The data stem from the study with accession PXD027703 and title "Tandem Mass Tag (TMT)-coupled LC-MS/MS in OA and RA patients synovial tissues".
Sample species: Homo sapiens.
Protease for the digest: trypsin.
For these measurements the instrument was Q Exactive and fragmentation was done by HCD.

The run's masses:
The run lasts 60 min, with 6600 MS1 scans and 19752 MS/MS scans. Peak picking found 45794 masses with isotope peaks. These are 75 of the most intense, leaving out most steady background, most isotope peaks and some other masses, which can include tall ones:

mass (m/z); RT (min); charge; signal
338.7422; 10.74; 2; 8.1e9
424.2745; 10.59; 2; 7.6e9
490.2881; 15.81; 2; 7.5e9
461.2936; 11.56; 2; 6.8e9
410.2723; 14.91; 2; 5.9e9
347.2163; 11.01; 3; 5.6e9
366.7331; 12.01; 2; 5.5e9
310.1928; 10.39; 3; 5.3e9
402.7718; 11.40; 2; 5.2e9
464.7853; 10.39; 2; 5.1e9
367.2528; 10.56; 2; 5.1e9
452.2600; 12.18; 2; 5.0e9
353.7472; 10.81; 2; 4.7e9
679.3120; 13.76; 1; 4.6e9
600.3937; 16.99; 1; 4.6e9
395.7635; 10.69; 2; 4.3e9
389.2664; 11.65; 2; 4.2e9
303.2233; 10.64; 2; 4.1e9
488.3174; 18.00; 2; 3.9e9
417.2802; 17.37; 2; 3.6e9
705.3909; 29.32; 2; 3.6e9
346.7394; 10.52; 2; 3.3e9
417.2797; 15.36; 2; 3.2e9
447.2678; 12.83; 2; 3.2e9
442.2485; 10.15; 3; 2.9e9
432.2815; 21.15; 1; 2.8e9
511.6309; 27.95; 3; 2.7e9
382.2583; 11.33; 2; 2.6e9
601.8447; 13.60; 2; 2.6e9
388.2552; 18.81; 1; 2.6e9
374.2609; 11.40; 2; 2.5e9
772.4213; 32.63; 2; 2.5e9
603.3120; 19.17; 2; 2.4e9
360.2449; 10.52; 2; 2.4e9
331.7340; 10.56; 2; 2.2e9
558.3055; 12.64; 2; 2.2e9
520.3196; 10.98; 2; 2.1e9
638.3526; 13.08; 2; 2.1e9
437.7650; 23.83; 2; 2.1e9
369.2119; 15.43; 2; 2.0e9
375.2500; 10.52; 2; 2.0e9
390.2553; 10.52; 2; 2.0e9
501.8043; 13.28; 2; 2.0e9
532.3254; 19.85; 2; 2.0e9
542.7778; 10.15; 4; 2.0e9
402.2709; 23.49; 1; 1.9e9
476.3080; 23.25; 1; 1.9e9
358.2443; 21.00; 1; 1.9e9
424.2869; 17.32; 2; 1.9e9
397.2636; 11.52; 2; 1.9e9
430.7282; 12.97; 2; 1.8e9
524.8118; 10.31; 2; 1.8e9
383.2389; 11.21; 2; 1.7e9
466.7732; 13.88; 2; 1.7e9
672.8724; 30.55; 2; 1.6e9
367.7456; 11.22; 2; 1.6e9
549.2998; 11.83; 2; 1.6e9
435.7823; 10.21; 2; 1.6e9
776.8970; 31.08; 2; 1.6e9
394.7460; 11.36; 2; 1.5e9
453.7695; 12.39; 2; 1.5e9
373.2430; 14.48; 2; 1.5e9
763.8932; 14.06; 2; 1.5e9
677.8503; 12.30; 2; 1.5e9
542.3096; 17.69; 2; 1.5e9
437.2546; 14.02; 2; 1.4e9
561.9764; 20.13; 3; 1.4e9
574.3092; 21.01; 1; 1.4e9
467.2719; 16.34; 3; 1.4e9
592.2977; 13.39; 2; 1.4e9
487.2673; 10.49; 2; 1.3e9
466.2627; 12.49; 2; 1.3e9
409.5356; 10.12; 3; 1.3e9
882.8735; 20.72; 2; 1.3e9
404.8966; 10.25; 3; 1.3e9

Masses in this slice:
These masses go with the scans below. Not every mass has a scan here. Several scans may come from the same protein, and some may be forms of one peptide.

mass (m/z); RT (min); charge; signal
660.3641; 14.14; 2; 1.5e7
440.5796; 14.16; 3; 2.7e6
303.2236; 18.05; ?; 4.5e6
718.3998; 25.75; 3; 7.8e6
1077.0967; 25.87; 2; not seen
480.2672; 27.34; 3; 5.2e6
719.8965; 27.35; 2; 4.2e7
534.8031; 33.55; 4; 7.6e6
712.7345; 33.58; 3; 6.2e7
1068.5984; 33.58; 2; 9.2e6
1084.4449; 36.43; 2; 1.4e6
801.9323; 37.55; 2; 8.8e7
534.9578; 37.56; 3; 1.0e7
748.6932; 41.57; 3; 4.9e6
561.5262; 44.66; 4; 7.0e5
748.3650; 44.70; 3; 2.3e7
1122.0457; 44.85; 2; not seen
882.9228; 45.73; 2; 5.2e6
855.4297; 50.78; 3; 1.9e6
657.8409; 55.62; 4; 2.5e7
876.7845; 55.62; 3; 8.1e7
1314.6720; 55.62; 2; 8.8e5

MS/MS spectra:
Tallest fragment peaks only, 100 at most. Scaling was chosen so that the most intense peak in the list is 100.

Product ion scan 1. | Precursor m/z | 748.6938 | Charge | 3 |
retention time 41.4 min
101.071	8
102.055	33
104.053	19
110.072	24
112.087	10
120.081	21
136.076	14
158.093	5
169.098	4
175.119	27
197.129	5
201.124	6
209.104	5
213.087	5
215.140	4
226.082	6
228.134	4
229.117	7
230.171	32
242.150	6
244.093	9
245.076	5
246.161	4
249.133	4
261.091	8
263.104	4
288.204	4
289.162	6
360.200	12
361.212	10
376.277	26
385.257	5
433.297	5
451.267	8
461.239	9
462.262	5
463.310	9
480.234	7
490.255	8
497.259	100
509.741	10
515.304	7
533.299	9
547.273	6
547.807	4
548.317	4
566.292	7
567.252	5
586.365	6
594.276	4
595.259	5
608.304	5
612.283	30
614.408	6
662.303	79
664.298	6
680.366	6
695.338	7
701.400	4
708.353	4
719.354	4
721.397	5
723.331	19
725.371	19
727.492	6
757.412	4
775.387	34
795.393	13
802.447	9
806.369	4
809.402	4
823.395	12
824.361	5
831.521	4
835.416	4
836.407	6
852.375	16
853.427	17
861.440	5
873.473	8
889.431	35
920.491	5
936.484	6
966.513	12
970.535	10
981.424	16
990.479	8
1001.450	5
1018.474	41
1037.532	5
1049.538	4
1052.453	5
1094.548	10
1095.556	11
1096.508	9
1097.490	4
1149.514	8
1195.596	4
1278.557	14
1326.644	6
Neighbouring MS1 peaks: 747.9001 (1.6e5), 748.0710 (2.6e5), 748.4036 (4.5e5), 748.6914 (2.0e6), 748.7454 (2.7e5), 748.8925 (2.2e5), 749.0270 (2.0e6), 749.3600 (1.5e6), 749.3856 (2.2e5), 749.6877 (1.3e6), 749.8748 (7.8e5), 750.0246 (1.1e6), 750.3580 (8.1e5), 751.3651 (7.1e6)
Annotation: 175.119 is y1, 289.162 is y2, 360.200 is y3, 497.259 is y4, 249.133 is y4²⁺, 612.283 is y5, 725.371 is y6, 853.427 is y7, 966.513 is y8, 1095.556 is y9, 361.212 is b1, 490.255 is b2, 547.273 is b3, 662.303 is b4, 775.387 is b5, 889.431 is b6, 1018.474 is b7, 1149.514 is b8, 1278.557 is b9, 158.093 is y1-NH3, 480.234 is y4-NH3, 595.259 is y5-NH3, 836.407 is y7-NH3, 1001.450 is b7-NH3, 462.262 is a2, 861.440 is a6, 990.479 is a7, 201.124 is int DL-CO, 209.104 is int HA, 226.082 is int NE-H2O, 228.134 is int LN, 229.117 is int DL, 242.150 is int IQ, 244.093 is int NE, 261.091 is int EM, 101.071 is imm(Q), 102.055 is imm(E), 104.053 is imm(M), 110.072 is imm(H), 112.087 is imm(R-NH3), 230.171 is intact tag
Proposed peptide: [+229.1629]-MEGDLNEMEIQLN[+0.9840]HANR (99%)

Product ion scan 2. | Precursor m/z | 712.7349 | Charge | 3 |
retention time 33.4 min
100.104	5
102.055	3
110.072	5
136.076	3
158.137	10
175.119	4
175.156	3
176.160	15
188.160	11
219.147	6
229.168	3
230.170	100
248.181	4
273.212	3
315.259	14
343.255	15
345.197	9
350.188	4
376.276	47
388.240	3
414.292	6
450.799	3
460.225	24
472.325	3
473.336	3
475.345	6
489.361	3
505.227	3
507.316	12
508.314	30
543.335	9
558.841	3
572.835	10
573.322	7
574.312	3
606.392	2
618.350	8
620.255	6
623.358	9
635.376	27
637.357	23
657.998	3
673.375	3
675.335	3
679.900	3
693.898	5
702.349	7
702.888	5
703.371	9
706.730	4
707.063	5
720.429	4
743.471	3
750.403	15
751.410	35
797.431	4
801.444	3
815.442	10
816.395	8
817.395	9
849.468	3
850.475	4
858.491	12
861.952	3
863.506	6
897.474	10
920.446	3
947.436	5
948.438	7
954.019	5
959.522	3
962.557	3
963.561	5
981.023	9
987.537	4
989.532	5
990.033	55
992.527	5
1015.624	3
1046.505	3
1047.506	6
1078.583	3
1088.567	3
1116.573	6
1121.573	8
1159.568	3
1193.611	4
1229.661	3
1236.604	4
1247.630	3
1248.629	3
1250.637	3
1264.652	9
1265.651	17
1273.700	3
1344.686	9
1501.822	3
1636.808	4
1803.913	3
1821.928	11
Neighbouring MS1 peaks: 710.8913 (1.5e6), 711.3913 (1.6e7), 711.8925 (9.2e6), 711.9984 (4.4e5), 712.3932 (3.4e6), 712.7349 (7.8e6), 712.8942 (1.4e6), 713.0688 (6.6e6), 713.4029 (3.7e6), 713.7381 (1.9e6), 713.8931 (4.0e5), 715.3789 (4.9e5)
Annotation: 376.276 is y1, 507.316 is y2, 635.376 is y3, 750.403 is y4, 992.527 is y6, 1121.573 is y7, 1236.604 is y8, 797.431 is y9²⁺, 861.952 is y10²⁺, 897.474 is y11²⁺, 343.255 is b1, 414.292 is b2, 543.335 is b3, 450.799 is b4²⁺, 1015.624 is b5, 508.314 is b5²⁺, 572.835 is b6²⁺, 1273.700 is b7, 637.357 is b7²⁺, 693.898 is b8²⁺, 1501.822 is b9, 751.410 is b9²⁺, 815.442 is b10²⁺, 618.350 is y3-NH3, 315.259 is a1, 706.730 is precursor-H2O³⁺, 707.063 is precursor-NH3³⁺, 673.375 is int AEK[+229.1629]D, 102.055 is imm(E), 230.170 is intact tag
Proposed peptide: [+229.1629]-IAEK[+229.1629]DEEIDQMK[+229.1629] (99%)
Apparently also in the isolation window: [+229.1629]-DDIENMVK[+229.1629] [z=2] - 460.225 is b2, 475.345 is y2, 702.349 is b4, 720.429 is y4, 816.395 is b5, 849.468 is y5, 947.436 is b6, 962.557 is y6, 1046.505 is b7

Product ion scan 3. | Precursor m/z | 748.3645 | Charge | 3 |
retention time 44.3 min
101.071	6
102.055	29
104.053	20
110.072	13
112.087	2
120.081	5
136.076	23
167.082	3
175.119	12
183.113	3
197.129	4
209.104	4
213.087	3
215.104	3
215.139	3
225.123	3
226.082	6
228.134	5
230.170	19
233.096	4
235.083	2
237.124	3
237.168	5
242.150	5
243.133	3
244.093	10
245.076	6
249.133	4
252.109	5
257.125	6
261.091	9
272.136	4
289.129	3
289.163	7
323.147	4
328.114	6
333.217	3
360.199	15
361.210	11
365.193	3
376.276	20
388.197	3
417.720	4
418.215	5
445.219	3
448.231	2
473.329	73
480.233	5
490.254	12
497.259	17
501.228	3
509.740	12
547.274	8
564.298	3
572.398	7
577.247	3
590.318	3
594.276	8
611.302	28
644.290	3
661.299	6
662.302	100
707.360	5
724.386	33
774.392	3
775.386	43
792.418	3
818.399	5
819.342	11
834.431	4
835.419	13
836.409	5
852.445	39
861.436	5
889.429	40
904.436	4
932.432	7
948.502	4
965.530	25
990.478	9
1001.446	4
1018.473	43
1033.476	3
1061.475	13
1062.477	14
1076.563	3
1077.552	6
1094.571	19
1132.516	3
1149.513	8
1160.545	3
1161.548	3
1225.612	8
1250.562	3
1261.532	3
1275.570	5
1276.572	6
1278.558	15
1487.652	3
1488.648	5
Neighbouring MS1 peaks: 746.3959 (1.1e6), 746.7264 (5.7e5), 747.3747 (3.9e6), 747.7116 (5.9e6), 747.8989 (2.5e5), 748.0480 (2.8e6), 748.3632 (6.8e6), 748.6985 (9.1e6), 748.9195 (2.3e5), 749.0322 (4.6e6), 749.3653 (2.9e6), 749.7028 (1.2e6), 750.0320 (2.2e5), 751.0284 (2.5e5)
Compared with scan 1, the neutral mass is about 0.99 Da lighter. The peaks in common include scan 1's b7, b8, b9, y1, y2, y3, y4 and y4²⁺. Moved by the same mass: that scan's y5 to 611.302, y6 to 724.386, y7 to 852.445, y8 to 965.530, y9 to 1094.571.
Annotation: 175.119 is y1, 289.163 is y2, 360.199 is y3, 497.259 is y4, 249.133 is y4²⁺, 611.302 is y5, 724.386 is y6, 852.445 is y7, 965.530 is y8, 1094.571 is y9, 1225.612 is y10, 361.210 is b1, 490.254 is b2, 547.274 is b3, 662.302 is b4, 775.386 is b5, 889.429 is b6, 1018.473 is b7, 1149.513 is b8, 1278.558 is b9, 272.136 is y2-NH3, 480.233 is y4-NH3, 594.276 is y5-NH3, 707.360 is y6-NH3, 835.419 is y7-NH3, 418.215 is y7-NH3²⁺, 948.502 is y8-NH3, 1076.563 is y9-H2O, 1077.552 is y9-NH3, 644.290 is b4-H2O, 1001.446 is b7-NH3, 1261.532 is b9-NH3, 333.217 is a1, 861.436 is a6, 990.478 is a7, 1250.562 is a9, 209.104 is int HA, 215.139 is int EI-CO, 225.123 is int EI-H2O, 226.082 is int NE-H2O, 228.134 is int LN, 233.096 is int EM-CO, 242.150 is int IQ, 243.133 is int EI, 244.093 is int NE, 252.109 is int NH, 261.091 is int EM, 323.147 is int NHA, 365.193 is int LNH, 101.071 is imm(Q), 102.055 is imm(E), 104.053 is imm(M), 110.072 is imm(H), 112.087 is imm(R-NH3), 230.170 is intact tag
Proposed peptide: [+229.1629]-MEGDLNEMEIQLNHANR (99%)

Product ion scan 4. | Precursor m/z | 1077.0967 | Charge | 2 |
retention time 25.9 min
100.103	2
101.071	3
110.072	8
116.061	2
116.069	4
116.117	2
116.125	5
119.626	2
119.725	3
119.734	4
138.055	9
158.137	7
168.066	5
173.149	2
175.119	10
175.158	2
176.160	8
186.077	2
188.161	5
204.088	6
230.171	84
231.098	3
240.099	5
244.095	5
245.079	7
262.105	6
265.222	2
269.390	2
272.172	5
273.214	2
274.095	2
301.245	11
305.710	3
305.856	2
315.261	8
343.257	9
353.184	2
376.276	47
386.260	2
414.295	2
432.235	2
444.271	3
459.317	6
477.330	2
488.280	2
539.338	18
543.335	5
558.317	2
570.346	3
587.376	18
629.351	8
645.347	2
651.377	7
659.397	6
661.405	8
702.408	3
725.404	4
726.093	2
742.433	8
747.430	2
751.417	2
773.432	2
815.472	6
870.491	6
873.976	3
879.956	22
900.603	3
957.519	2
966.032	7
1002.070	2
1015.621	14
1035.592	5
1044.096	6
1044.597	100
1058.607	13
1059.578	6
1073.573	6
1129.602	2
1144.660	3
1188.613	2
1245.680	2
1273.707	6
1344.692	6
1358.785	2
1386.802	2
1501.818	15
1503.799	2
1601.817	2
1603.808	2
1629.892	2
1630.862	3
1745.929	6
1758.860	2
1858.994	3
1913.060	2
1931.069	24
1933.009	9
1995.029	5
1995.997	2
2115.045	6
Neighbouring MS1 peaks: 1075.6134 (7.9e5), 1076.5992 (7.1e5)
Annotation: 376.276 is y1, 651.377 is y3, 343.257 is b1, 414.295 is b2, 543.335 is b3, 900.603 is b4, 1015.621 is b5, 1144.660 is b6, 1273.707 is b7, 1386.802 is b8, 1501.818 is b9, 751.417 is b9²⁺, 1629.892 is b10, 459.317 is y2-CH4SO, 587.376 is y3-CH4SO, 702.408 is y4-CH4SO, 1073.573 is y7-CH4SO, 879.956 is b11-H2O²⁺, 315.261 is a1, 1044.597 is precursor-CH4SO²⁺, 101.071 is imm(Q), 230.171 is intact tag
Proposed peptide: [+229.1629]-IAEK[+229.1629]DEEIDQM[+15.9949]K[+229.1629] as its M+1 isotope (99%)

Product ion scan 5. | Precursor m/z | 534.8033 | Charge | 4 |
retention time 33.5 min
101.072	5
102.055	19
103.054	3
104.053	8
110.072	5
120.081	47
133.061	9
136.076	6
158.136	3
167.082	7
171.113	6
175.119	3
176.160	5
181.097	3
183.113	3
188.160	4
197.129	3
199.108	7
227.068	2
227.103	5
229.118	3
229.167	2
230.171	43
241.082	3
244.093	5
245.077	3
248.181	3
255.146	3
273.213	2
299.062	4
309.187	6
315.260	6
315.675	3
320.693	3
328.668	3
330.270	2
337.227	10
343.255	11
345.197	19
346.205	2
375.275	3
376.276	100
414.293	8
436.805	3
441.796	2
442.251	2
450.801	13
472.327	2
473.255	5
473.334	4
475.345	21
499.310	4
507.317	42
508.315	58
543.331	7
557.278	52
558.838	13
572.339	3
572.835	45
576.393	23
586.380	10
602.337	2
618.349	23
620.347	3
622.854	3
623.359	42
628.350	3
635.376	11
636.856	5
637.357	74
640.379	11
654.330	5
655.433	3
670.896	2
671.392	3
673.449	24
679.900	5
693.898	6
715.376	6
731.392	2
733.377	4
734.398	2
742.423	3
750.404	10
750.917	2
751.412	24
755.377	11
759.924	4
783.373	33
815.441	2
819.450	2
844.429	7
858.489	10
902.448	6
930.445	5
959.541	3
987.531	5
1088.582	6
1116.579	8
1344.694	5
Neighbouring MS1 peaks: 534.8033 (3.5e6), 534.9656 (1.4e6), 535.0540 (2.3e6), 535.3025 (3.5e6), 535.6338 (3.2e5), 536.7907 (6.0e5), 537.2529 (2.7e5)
The same neutral mass as scan 2, in a different charge state and at about the same time. Recurring here: scan 2's b7²⁺, b8²⁺, b9²⁺, b10²⁺, y1, y2, y3 and y4.
Annotation: 376.276 is y1, 507.317 is y2, 635.376 is y3, 750.404 is y4, 343.255 is b1, 414.293 is b2, 543.331 is b3, 450.801 is b4²⁺, 508.315 is b5²⁺, 572.835 is b6²⁺, 637.357 is b7²⁺, 693.898 is b8²⁺, 751.412 is b9²⁺, 815.441 is b10²⁺, 618.349 is y3-NH3, 733.377 is y4-NH3, 441.796 is b4-H2O²⁺, 499.310 is b5-H2O²⁺, 628.350 is b7-H2O²⁺, 315.260 is a1, 227.068 is int DE-H2O, 229.118 is int ID, 244.093 is int DQ, 245.077 is int DE, 602.337 is int EK[+229.1629]D, 101.072 is imm(Q), 102.055 is imm(E), 104.053 is imm(M), 230.171 is intact tag
Proposed peptide: [+229.1629]-IAEK[+229.1629]DEEIDQMK[+229.1629] (99%)
Apparently also in the isolation window: [+229.1629]-DPDPEFPTVK[+229.1629] [z=3] - 442.251 is b2, 475.345 is y2, 557.278 is b3, 576.393 is y3, 654.330 is b4, 673.449 is y4, 783.373 is b5, 930.445 is b6

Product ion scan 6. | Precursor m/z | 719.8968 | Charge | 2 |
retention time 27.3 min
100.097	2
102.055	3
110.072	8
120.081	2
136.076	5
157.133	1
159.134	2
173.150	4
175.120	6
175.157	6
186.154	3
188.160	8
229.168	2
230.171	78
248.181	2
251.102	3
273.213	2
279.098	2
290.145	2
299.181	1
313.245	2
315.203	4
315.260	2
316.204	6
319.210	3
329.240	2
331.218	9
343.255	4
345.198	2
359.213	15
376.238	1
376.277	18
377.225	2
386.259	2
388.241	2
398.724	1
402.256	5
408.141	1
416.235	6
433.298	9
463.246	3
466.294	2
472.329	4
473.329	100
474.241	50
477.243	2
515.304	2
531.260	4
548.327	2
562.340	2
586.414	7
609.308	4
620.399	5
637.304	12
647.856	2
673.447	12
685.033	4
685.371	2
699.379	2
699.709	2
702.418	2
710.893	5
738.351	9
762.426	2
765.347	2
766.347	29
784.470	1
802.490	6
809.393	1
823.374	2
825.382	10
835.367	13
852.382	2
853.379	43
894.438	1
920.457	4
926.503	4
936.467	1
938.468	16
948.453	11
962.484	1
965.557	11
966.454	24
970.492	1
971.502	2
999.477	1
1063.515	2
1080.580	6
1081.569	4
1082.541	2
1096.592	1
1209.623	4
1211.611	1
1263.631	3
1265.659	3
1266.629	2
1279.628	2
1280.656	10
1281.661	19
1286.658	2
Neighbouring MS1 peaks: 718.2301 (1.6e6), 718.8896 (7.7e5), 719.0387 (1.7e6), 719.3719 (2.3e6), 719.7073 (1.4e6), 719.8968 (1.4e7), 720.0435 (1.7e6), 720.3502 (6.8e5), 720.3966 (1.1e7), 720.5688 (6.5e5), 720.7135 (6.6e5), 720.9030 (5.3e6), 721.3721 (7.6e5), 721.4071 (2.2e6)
Annotation: 376.277 is y1, 473.329 is y2, 586.414 is y3, 673.447 is y4, 802.490 is y5, 965.557 is y6, 1080.580 is y7, 359.213 is b1, 474.241 is b2, 637.304 is b3, 766.347 is b4, 853.379 is b5, 1063.515 is b7, 835.367 is b5-H2O, 948.453 is b6-H2O, 331.218 is a1, 609.308 is a3, 738.351 is a4, 825.382 is a5, 710.893 is precursor-H2O²⁺, 251.102 is int DY-CO, 279.098 is int DY, 408.141 is int DYE, 102.055 is imm(E), 136.076 is imm(Y), 230.171 is intact tag
Proposed peptide: [+229.1629]-EDYESLPK[+229.1629] (99%)

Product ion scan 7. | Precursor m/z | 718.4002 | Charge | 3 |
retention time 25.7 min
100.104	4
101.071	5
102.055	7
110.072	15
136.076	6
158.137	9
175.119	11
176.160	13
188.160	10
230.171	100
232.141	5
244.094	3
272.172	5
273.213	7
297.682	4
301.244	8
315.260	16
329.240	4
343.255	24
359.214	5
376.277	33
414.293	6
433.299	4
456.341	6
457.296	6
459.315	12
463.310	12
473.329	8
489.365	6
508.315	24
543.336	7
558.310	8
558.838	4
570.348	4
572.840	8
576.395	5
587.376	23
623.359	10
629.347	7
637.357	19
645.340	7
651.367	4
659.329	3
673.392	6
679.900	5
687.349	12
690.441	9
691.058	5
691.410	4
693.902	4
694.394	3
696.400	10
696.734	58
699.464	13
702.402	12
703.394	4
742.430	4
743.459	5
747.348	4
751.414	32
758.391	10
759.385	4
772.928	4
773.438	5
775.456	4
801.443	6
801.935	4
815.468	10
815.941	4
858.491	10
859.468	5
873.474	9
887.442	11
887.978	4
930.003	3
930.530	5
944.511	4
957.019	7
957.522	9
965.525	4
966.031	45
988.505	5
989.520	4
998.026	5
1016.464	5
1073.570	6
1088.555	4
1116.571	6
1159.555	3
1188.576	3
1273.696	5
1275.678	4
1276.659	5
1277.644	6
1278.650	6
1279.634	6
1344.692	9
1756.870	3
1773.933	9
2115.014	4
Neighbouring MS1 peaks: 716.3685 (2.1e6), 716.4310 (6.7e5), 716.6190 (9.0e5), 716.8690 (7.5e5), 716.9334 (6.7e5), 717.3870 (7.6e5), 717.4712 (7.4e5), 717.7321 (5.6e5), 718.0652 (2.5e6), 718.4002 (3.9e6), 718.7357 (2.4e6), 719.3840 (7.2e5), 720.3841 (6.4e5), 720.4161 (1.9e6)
Annotation: 376.277 is y1, 651.367 is y3, 343.255 is b1, 414.293 is b2, 543.336 is b3, 508.315 is b5²⁺, 572.840 is b6²⁺, 637.357 is b7²⁺, 693.902 is b8²⁺, 751.414 is b9²⁺, 459.315 is y2-CH4SO, 587.376 is y3-CH4SO, 702.402 is y4-CH4SO, 1073.570 is y7-CH4SO, 315.260 is a1, 696.734 is precursor-CH4SO³⁺, 101.071 is imm(Q), 102.055 is imm(E), 230.171 is intact tag
Proposed peptide: [+229.1629]-IAEK[+229.1629]DEEIDQM[+15.9949]K[+229.1629] as its M+1 isotope (99%)

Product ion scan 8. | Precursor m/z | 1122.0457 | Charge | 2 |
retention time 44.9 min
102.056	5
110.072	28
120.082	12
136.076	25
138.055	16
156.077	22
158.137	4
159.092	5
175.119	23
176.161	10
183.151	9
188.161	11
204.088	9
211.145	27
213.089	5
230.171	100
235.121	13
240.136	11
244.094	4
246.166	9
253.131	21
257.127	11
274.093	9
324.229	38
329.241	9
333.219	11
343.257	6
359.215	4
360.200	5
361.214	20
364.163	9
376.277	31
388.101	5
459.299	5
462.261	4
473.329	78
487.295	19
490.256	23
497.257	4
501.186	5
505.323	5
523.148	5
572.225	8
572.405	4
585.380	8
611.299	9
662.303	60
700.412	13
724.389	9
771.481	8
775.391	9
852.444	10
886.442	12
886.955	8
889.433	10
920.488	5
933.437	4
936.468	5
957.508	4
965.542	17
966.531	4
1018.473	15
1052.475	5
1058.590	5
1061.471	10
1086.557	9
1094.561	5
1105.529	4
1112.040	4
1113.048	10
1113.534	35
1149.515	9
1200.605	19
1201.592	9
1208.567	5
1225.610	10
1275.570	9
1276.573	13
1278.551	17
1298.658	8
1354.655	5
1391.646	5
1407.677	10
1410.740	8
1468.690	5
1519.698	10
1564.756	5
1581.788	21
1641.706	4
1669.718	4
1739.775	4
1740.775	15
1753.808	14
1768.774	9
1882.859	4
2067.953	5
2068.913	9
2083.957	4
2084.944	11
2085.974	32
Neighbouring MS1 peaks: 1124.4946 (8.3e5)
The same neutral mass as scan 3, in a different charge state. Shared peaks include scan 3's y3, y4, y5, y6, y7, y8, y9 and y10.
Annotation: 175.119 is y1, 360.200 is y3, 497.257 is y4, 611.299 is y5, 724.389 is y6, 852.444 is y7, 965.542 is y8, 1094.561 is y9, 1225.610 is y10, 1354.655 is y11, 1468.690 is y12, 1581.788 is y13, 1753.808 is y15, 1882.859 is y16, 361.214 is b1, 490.256 is b2, 662.303 is b4, 775.391 is b5, 889.433 is b6, 1018.473 is b7, 1149.515 is b8, 1278.551 is b9, 1391.646 is b10, 1519.698 is b11, 1208.567 is y10-NH3, 1564.756 is y13-NH3, 933.437 is b14-H2O²⁺, 333.219 is a1, 462.261 is a2, 1113.048 is precursor-H2O²⁺, 1113.534 is precursor-NH3²⁺, 102.056 is imm(E), 110.072 is imm(H), 230.171 is intact tag
Proposed peptide: [+229.1629]-MEGDLNEMEIQLNHANR (99%)

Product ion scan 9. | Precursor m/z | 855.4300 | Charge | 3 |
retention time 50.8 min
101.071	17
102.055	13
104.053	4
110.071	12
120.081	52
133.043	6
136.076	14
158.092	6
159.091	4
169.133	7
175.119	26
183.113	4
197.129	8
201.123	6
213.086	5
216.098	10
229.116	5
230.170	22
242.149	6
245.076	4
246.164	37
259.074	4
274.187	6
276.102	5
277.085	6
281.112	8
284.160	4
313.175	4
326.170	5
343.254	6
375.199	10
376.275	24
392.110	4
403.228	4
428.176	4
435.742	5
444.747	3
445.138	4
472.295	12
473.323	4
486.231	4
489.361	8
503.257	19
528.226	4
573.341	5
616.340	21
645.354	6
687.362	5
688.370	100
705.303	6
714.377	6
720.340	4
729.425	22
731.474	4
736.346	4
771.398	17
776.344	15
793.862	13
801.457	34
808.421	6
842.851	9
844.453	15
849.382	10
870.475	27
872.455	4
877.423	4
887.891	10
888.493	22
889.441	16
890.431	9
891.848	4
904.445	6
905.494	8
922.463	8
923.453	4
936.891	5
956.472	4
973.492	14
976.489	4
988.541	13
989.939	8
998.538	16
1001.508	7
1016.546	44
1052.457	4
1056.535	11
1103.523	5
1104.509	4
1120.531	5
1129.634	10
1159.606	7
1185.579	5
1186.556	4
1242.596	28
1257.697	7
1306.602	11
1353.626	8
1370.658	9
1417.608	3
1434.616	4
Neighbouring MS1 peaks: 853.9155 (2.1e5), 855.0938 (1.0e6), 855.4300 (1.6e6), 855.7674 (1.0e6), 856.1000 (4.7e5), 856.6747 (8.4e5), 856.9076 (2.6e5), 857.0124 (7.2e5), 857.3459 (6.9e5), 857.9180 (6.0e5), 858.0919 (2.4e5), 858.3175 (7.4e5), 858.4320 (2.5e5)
Annotation: 175.119 is y1, 375.199 is y3, 503.257 is y4, 616.340 is y5, 729.425 is y6, 844.453 is y7, 973.492 is y8, 1120.531 is y9, 1306.602 is y11, 343.254 is b1, 472.295 is b2, 573.341 is b3, 688.370 is b4, 801.457 is b5, 888.493 is b6, 1016.546 is b7, 1129.634 is b8, 1257.697 is b9, 158.092 is y1-NH3, 486.231 is y4-NH3, 956.472 is y8-NH3, 1056.535 is y9-CH4SO, 1185.579 is y10-CH4SO, 1242.596 is y11-CH4SO, 1370.658 is y12-CH4SO, 870.475 is b6-H2O, 998.538 is b7-H2O, 183.113 is int IS-H2O, 201.123 is int IS, 216.098 is int SQ, 242.149 is int QI, 245.076 is int ED, 259.074 is int EM[+15.9949]-H2O, 277.085 is int EM[+15.9949], 392.110 is int M[+15.9949]ED, 101.071 is imm(Q), 102.055 is imm(E), 104.053 is imm(M), 230.170 is intact tag
Proposed peptide: [+229.1629]-LETDISQIQGEM[+15.9949]EDIIQEAR as its M+1 isotope (98%)

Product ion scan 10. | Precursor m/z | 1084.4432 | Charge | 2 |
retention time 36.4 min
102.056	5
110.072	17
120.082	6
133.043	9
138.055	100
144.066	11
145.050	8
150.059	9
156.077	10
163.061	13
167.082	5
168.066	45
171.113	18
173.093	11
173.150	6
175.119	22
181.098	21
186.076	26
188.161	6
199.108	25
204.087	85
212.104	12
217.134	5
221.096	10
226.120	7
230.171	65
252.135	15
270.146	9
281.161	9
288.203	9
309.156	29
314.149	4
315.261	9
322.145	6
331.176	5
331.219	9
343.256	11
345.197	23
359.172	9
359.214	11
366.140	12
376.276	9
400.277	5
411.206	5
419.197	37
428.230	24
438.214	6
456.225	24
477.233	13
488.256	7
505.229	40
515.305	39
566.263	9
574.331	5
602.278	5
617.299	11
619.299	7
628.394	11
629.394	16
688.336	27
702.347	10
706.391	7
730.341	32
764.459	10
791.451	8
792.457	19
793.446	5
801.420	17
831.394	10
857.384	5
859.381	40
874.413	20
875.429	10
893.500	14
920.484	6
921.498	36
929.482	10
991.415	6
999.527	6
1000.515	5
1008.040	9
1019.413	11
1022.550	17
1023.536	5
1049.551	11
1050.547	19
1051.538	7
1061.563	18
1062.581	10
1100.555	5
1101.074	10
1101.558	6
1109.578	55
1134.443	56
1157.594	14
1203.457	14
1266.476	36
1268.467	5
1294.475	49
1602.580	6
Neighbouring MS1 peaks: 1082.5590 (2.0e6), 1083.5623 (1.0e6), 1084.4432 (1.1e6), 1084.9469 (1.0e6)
Annotation: 150.059 is y1, 221.096 is y2, 322.145 is y3, 419.197 is y4, 566.263 is y5, 874.413 is y8, 345.197 is b1, 505.229 is b2, 602.278 is b3, 730.341 is b4, 859.381 is b5, 1019.413 is b6, 1134.443 is b7, 1294.475 is b8, 857.384 is y8-NH3, 477.233 is a2, 702.347 is a4, 831.394 is a5, 991.415 is a6, 1266.476 is a8, 252.135 is int PTA-H2O, 270.146 is int PTA, 309.156 is int PPN, 359.172 is int PNF, 456.225 is int PPNF, 102.056 is imm(E), 120.082 is imm(F), 133.043 is imm(C(cam)), 230.171 is intact tag
Proposed peptide: [+229.1629]-DC[+57.0215]PQEC[+57.0215]DC[+57.0215]PPNFPTAM (99%)

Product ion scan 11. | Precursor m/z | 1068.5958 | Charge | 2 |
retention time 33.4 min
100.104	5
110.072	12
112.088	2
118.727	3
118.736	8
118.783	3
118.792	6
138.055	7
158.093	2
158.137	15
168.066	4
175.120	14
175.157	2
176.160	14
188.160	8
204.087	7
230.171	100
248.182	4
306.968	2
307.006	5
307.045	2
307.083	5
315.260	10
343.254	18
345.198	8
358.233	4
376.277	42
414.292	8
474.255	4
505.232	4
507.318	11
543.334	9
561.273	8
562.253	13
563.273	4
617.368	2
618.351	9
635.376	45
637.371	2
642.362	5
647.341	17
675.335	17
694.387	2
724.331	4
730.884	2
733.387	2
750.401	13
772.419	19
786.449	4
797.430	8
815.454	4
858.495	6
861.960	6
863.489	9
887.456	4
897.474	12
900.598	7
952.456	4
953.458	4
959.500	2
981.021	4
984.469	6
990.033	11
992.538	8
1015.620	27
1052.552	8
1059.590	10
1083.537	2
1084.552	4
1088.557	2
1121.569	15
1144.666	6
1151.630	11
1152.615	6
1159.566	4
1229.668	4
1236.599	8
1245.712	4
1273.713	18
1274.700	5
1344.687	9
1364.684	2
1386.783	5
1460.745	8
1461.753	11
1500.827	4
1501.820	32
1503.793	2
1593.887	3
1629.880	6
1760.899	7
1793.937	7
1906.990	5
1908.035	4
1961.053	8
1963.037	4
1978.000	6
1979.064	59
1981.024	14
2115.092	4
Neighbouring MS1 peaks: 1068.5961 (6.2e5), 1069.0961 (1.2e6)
The same neutral mass as scan 2, at another charge and at about the same time. Recurring here: scan 2's y3, y4, y6, y7, y8, y9²⁺, y10²⁺ and y11²⁺.
Annotation: 376.277 is y1, 507.318 is y2, 635.376 is y3, 750.401 is y4, 863.489 is y5, 992.538 is y6, 1121.569 is y7, 1236.599 is y8, 1593.887 is y9, 797.430 is y9²⁺, 861.960 is y10²⁺, 1793.937 is y11, 897.474 is y11²⁺, 343.254 is b1, 414.292 is b2, 543.334 is b3, 900.598 is b4, 1015.620 is b5, 1144.666 is b6, 1273.713 is b7, 1386.783 is b8, 1501.820 is b9, 1629.880 is b10, 815.454 is b10²⁺, 1760.899 is b11, 617.368 is y3-H2O, 618.351 is y3-NH3, 733.387 is y4-NH3, 315.260 is a1, 1245.712 is a7, 1059.590 is precursor-H2O²⁺, 230.171 is intact tag
Proposed peptide: [+229.1629]-IAEK[+229.1629]DEEIDQMK[+229.1629] (99%)

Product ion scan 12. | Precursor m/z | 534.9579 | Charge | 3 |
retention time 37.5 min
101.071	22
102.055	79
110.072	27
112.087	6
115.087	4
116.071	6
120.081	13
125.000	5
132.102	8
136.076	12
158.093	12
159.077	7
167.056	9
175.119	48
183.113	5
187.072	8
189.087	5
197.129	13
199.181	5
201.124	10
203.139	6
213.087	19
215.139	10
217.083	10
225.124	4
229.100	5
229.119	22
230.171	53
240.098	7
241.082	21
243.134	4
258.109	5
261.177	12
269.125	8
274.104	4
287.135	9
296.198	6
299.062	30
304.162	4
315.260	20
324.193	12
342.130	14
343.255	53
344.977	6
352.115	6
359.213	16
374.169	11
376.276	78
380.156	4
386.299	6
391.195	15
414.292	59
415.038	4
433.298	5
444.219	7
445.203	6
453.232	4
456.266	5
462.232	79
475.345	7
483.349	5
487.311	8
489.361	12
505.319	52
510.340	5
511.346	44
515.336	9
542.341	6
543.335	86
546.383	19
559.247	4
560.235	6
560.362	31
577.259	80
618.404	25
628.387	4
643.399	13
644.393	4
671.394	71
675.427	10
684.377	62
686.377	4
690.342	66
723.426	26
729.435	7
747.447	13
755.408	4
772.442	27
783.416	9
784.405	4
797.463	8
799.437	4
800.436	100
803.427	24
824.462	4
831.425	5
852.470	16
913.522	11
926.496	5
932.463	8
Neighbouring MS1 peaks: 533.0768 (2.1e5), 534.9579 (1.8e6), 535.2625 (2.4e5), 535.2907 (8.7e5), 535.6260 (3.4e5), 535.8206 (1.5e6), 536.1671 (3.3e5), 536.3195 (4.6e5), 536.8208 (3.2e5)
Annotation: 175.119 is y1, 304.162 is y2, 391.195 is y3, 462.232 is y4, 577.259 is y5, 690.342 is y6, 803.427 is y7, 932.463 is y8, 343.255 is b1, 414.292 is b2, 543.335 is b3, 671.394 is b4, 800.436 is b5, 913.522 is b6, 158.093 is y1-NH3, 287.135 is y2-NH3, 374.169 is y3-NH3, 444.219 is y4-H2O, 445.203 is y4-NH3, 559.247 is y5-H2O, 560.235 is y5-NH3, 783.416 is b5-NH3, 315.260 is a1, 386.299 is a2, 515.336 is a3, 643.399 is a4, 772.442 is a5, 159.077 is int AS, 187.072 is int DA, 189.087 is int SE-CO, 201.124 is int LD-CO, 215.139 is int EL-CO, 217.083 is int SE, 225.124 is int EL-H2O, 229.119 is int LD, 240.098 is int EQ-H2O, 243.134 is int EL, 258.109 is int EQ, 274.104 is int DAS, 101.071 is imm(Q), 102.055 is imm(E), 112.087 is imm(R-NH3), 230.171 is intact tag
Proposed peptide: [+229.1629]-IAEQELLDASER (99%)

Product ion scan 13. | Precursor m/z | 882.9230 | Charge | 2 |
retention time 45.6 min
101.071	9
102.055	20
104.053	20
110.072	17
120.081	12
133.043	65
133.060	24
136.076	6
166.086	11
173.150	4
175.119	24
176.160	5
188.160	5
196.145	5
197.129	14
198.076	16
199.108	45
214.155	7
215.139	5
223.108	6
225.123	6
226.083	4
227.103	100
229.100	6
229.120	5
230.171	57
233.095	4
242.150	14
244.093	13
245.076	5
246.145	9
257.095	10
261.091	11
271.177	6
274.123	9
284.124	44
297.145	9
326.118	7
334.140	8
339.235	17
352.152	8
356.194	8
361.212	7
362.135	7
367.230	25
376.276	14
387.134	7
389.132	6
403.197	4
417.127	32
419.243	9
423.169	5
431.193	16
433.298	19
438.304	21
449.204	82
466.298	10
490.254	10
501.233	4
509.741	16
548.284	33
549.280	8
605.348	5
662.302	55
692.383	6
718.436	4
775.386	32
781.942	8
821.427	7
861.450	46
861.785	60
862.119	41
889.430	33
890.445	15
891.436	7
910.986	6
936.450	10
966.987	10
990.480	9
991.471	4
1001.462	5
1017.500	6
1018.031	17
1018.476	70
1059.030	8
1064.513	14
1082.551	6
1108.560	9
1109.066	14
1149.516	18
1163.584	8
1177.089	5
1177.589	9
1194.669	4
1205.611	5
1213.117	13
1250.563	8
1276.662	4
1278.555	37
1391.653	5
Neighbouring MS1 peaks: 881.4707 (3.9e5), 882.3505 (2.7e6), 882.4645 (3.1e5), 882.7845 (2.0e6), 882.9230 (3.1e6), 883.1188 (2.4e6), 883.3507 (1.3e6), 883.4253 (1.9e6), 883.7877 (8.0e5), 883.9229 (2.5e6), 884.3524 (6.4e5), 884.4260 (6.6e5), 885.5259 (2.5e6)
Compared with scan 3, this peptide measures about 478.24 Da lighter. Recurring here: scan 3's b1, b2, b4, b5, b6, b7, b8 and b9. Moved by the same mass: that scan's y5 to 133.060 (y1 here), y6 to 246.145 (y2 here).
Annotation: 133.060 is y1, 246.145 is y2, 361.212 is b1, 490.254 is b2, 662.302 is b4, 775.386 is b5, 889.430 is b6, 1018.476 is b7, 1149.516 is b8, 1278.555 is b9, 1391.653 is b10, 229.120 is y2-NH3, 356.194 is y3-H2O, 990.480 is a7, 1250.563 is a9, 101.071 is imm(Q), 102.055 is imm(E), 104.053 is imm(M), 230.171 is intact tag
Proposed peptide: [+229.1629]-MEGDLNEMEIQLN (99%)

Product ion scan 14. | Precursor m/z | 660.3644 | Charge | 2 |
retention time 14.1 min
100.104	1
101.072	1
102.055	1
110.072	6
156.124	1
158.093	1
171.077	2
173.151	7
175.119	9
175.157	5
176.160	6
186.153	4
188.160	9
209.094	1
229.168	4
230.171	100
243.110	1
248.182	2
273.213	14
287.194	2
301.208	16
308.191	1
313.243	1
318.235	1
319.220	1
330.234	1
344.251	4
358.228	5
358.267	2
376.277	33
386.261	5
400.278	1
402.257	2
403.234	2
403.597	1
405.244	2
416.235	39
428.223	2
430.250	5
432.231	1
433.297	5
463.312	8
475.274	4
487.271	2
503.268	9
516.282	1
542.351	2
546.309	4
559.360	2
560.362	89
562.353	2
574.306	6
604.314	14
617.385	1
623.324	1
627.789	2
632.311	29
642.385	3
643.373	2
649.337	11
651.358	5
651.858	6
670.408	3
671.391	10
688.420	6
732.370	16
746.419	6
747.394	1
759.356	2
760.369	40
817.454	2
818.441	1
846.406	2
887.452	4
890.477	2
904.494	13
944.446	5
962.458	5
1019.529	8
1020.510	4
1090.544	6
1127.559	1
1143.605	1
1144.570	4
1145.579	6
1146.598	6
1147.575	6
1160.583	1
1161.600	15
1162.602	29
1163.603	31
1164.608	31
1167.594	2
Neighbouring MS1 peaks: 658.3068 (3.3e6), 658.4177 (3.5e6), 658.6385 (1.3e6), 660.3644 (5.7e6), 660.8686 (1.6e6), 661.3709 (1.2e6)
Annotation: 376.277 is y1, 463.312 is y2, 560.362 is y3, 688.420 is y4, 904.494 is y6, 1019.529 is y7, 301.208 is b1, 416.235 is b2, 503.268 is b3, 632.311 is b4, 760.369 is b5, 944.446 is b7, 358.267 is y1-H2O, 542.351 is y3-H2O, 670.408 is y4-H2O, 671.391 is y4-NH3, 273.213 is a1, 475.274 is a3, 604.314 is a4, 732.370 is a5, 651.358 is precursor-H2O²⁺, 651.858 is precursor-NH3²⁺, 101.072 is imm(Q), 102.055 is imm(E), 230.171 is intact tag
Proposed peptide: [+229.1629]-ADSEQPSK[+229.1629] (99%)

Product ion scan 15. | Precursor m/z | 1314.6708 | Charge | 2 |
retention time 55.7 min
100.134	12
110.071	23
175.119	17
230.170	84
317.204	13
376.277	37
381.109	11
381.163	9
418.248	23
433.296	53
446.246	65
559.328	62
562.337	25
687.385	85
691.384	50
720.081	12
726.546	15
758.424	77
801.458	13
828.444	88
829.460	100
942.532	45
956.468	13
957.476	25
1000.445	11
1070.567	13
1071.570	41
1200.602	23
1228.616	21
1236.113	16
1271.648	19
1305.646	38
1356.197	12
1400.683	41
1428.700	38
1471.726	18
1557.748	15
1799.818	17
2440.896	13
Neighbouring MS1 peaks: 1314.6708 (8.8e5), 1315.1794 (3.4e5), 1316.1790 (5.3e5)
Annotation: 376.277 is y1, 433.296 is y2, 562.337 is y3, 691.384 is y4, 828.444 is y5, 957.476 is y6, 1070.567 is y7, 1228.616 is y9, 1428.700 is y11, 1557.748 is y12, 317.204 is b1, 446.246 is b2, 559.328 is b3, 687.385 is b4, 758.424 is b5, 829.460 is b6, 942.532 is b7, 1071.570 is b8, 1271.648 is b10, 1400.683 is b11, 1471.726 is b12, 418.248 is a2, 1305.646 is precursor-H2O²⁺, 110.071 is imm(H), 230.170 is intact tag
Proposed peptide: [+229.1629]-SELQAALEEAEASLEHEEGK[+229.1629] (99%)

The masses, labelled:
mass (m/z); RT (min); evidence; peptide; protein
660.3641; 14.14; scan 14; [+229.1629]-ADSEQPSK[+229.1629]; SAMHD1
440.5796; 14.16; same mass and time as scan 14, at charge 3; [+229.1629]-ADSEQPSK[+229.1629]; SAMHD1
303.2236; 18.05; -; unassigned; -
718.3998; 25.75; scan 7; [+229.1629]-IAEK[+229.1629]DEEIDQM[+15.9949]K[+229.1629] as its M+1 isotope; MYH1
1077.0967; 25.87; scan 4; [+229.1629]-IAEK[+229.1629]DEEIDQM[+15.9949]K[+229.1629] as its M+1 isotope; MYH1
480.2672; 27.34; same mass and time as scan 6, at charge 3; [+229.1629]-EDYESLPK[+229.1629]; SAMHD1
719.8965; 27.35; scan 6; [+229.1629]-EDYESLPK[+229.1629]; SAMHD1
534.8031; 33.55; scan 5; [+229.1629]-IAEK[+229.1629]DEEIDQMK[+229.1629]; MYH1
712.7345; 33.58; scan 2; [+229.1629]-IAEK[+229.1629]DEEIDQMK[+229.1629]; MYH1
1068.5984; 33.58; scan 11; [+229.1629]-IAEK[+229.1629]DEEIDQMK[+229.1629]; MYH1
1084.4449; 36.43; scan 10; [+229.1629]-DC[+57.0215]PQEC[+57.0215]DC[+57.0215]PPNFPTAM; FMOD
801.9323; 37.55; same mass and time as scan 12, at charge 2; [+229.1629]-IAEQELLDASER; MYH1 (or a close relative)
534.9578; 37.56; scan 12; [+229.1629]-IAEQELLDASER; MYH1 (or a close relative)
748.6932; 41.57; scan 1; [+229.1629]-MEGDLNEMEIQLN[+0.9840]HANR; MYH1 (or a close relative)
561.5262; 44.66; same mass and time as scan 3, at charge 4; [+229.1629]-MEGDLNEMEIQLNHANR; MYH1 (or a close relative)
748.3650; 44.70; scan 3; [+229.1629]-MEGDLNEMEIQLNHANR; MYH1 (or a close relative)
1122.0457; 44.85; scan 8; [+229.1629]-MEGDLNEMEIQLNHANR; MYH1 (or a close relative)
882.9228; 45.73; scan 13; [+229.1629]-MEGDLNEMEIQLN; MYH1 (or a close relative)
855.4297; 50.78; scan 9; [+229.1629]-LETDISQIQGEM[+15.9949]EDIIQEAR as its M+1 isotope; MYH1
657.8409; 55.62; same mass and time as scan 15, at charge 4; [+229.1629]-SELQAALEEAEASLEHEEGK[+229.1629]; MYH1
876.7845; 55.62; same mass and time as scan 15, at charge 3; [+229.1629]-SELQAALEEAEASLEHEEGK[+229.1629]; MYH1
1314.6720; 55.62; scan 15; [+229.1629]-SELQAALEEAEASLEHEEGK[+229.1629]; MYH1

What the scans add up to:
- Scans 1, 2, 3, 4, 5, 7, 8, 9, 11, 12, 13 and 15: 6 peptides of Myosin-1 (MYH1, P12882). These scans cover residues 1542-1561, 1580-1591, 1622-1638, 1705-1716 and 1734-1753 of its 1939 residues. 3 of the peptides could also come from a close relative.
- Scans 6 and 14: 2 peptides of Deoxynucleoside triphosphate triphosphohydrolase SAMHD1 (SAMHD1, Q9Y3Z3). These scans cover residues 4-11 and 471-478 of its 626 residues.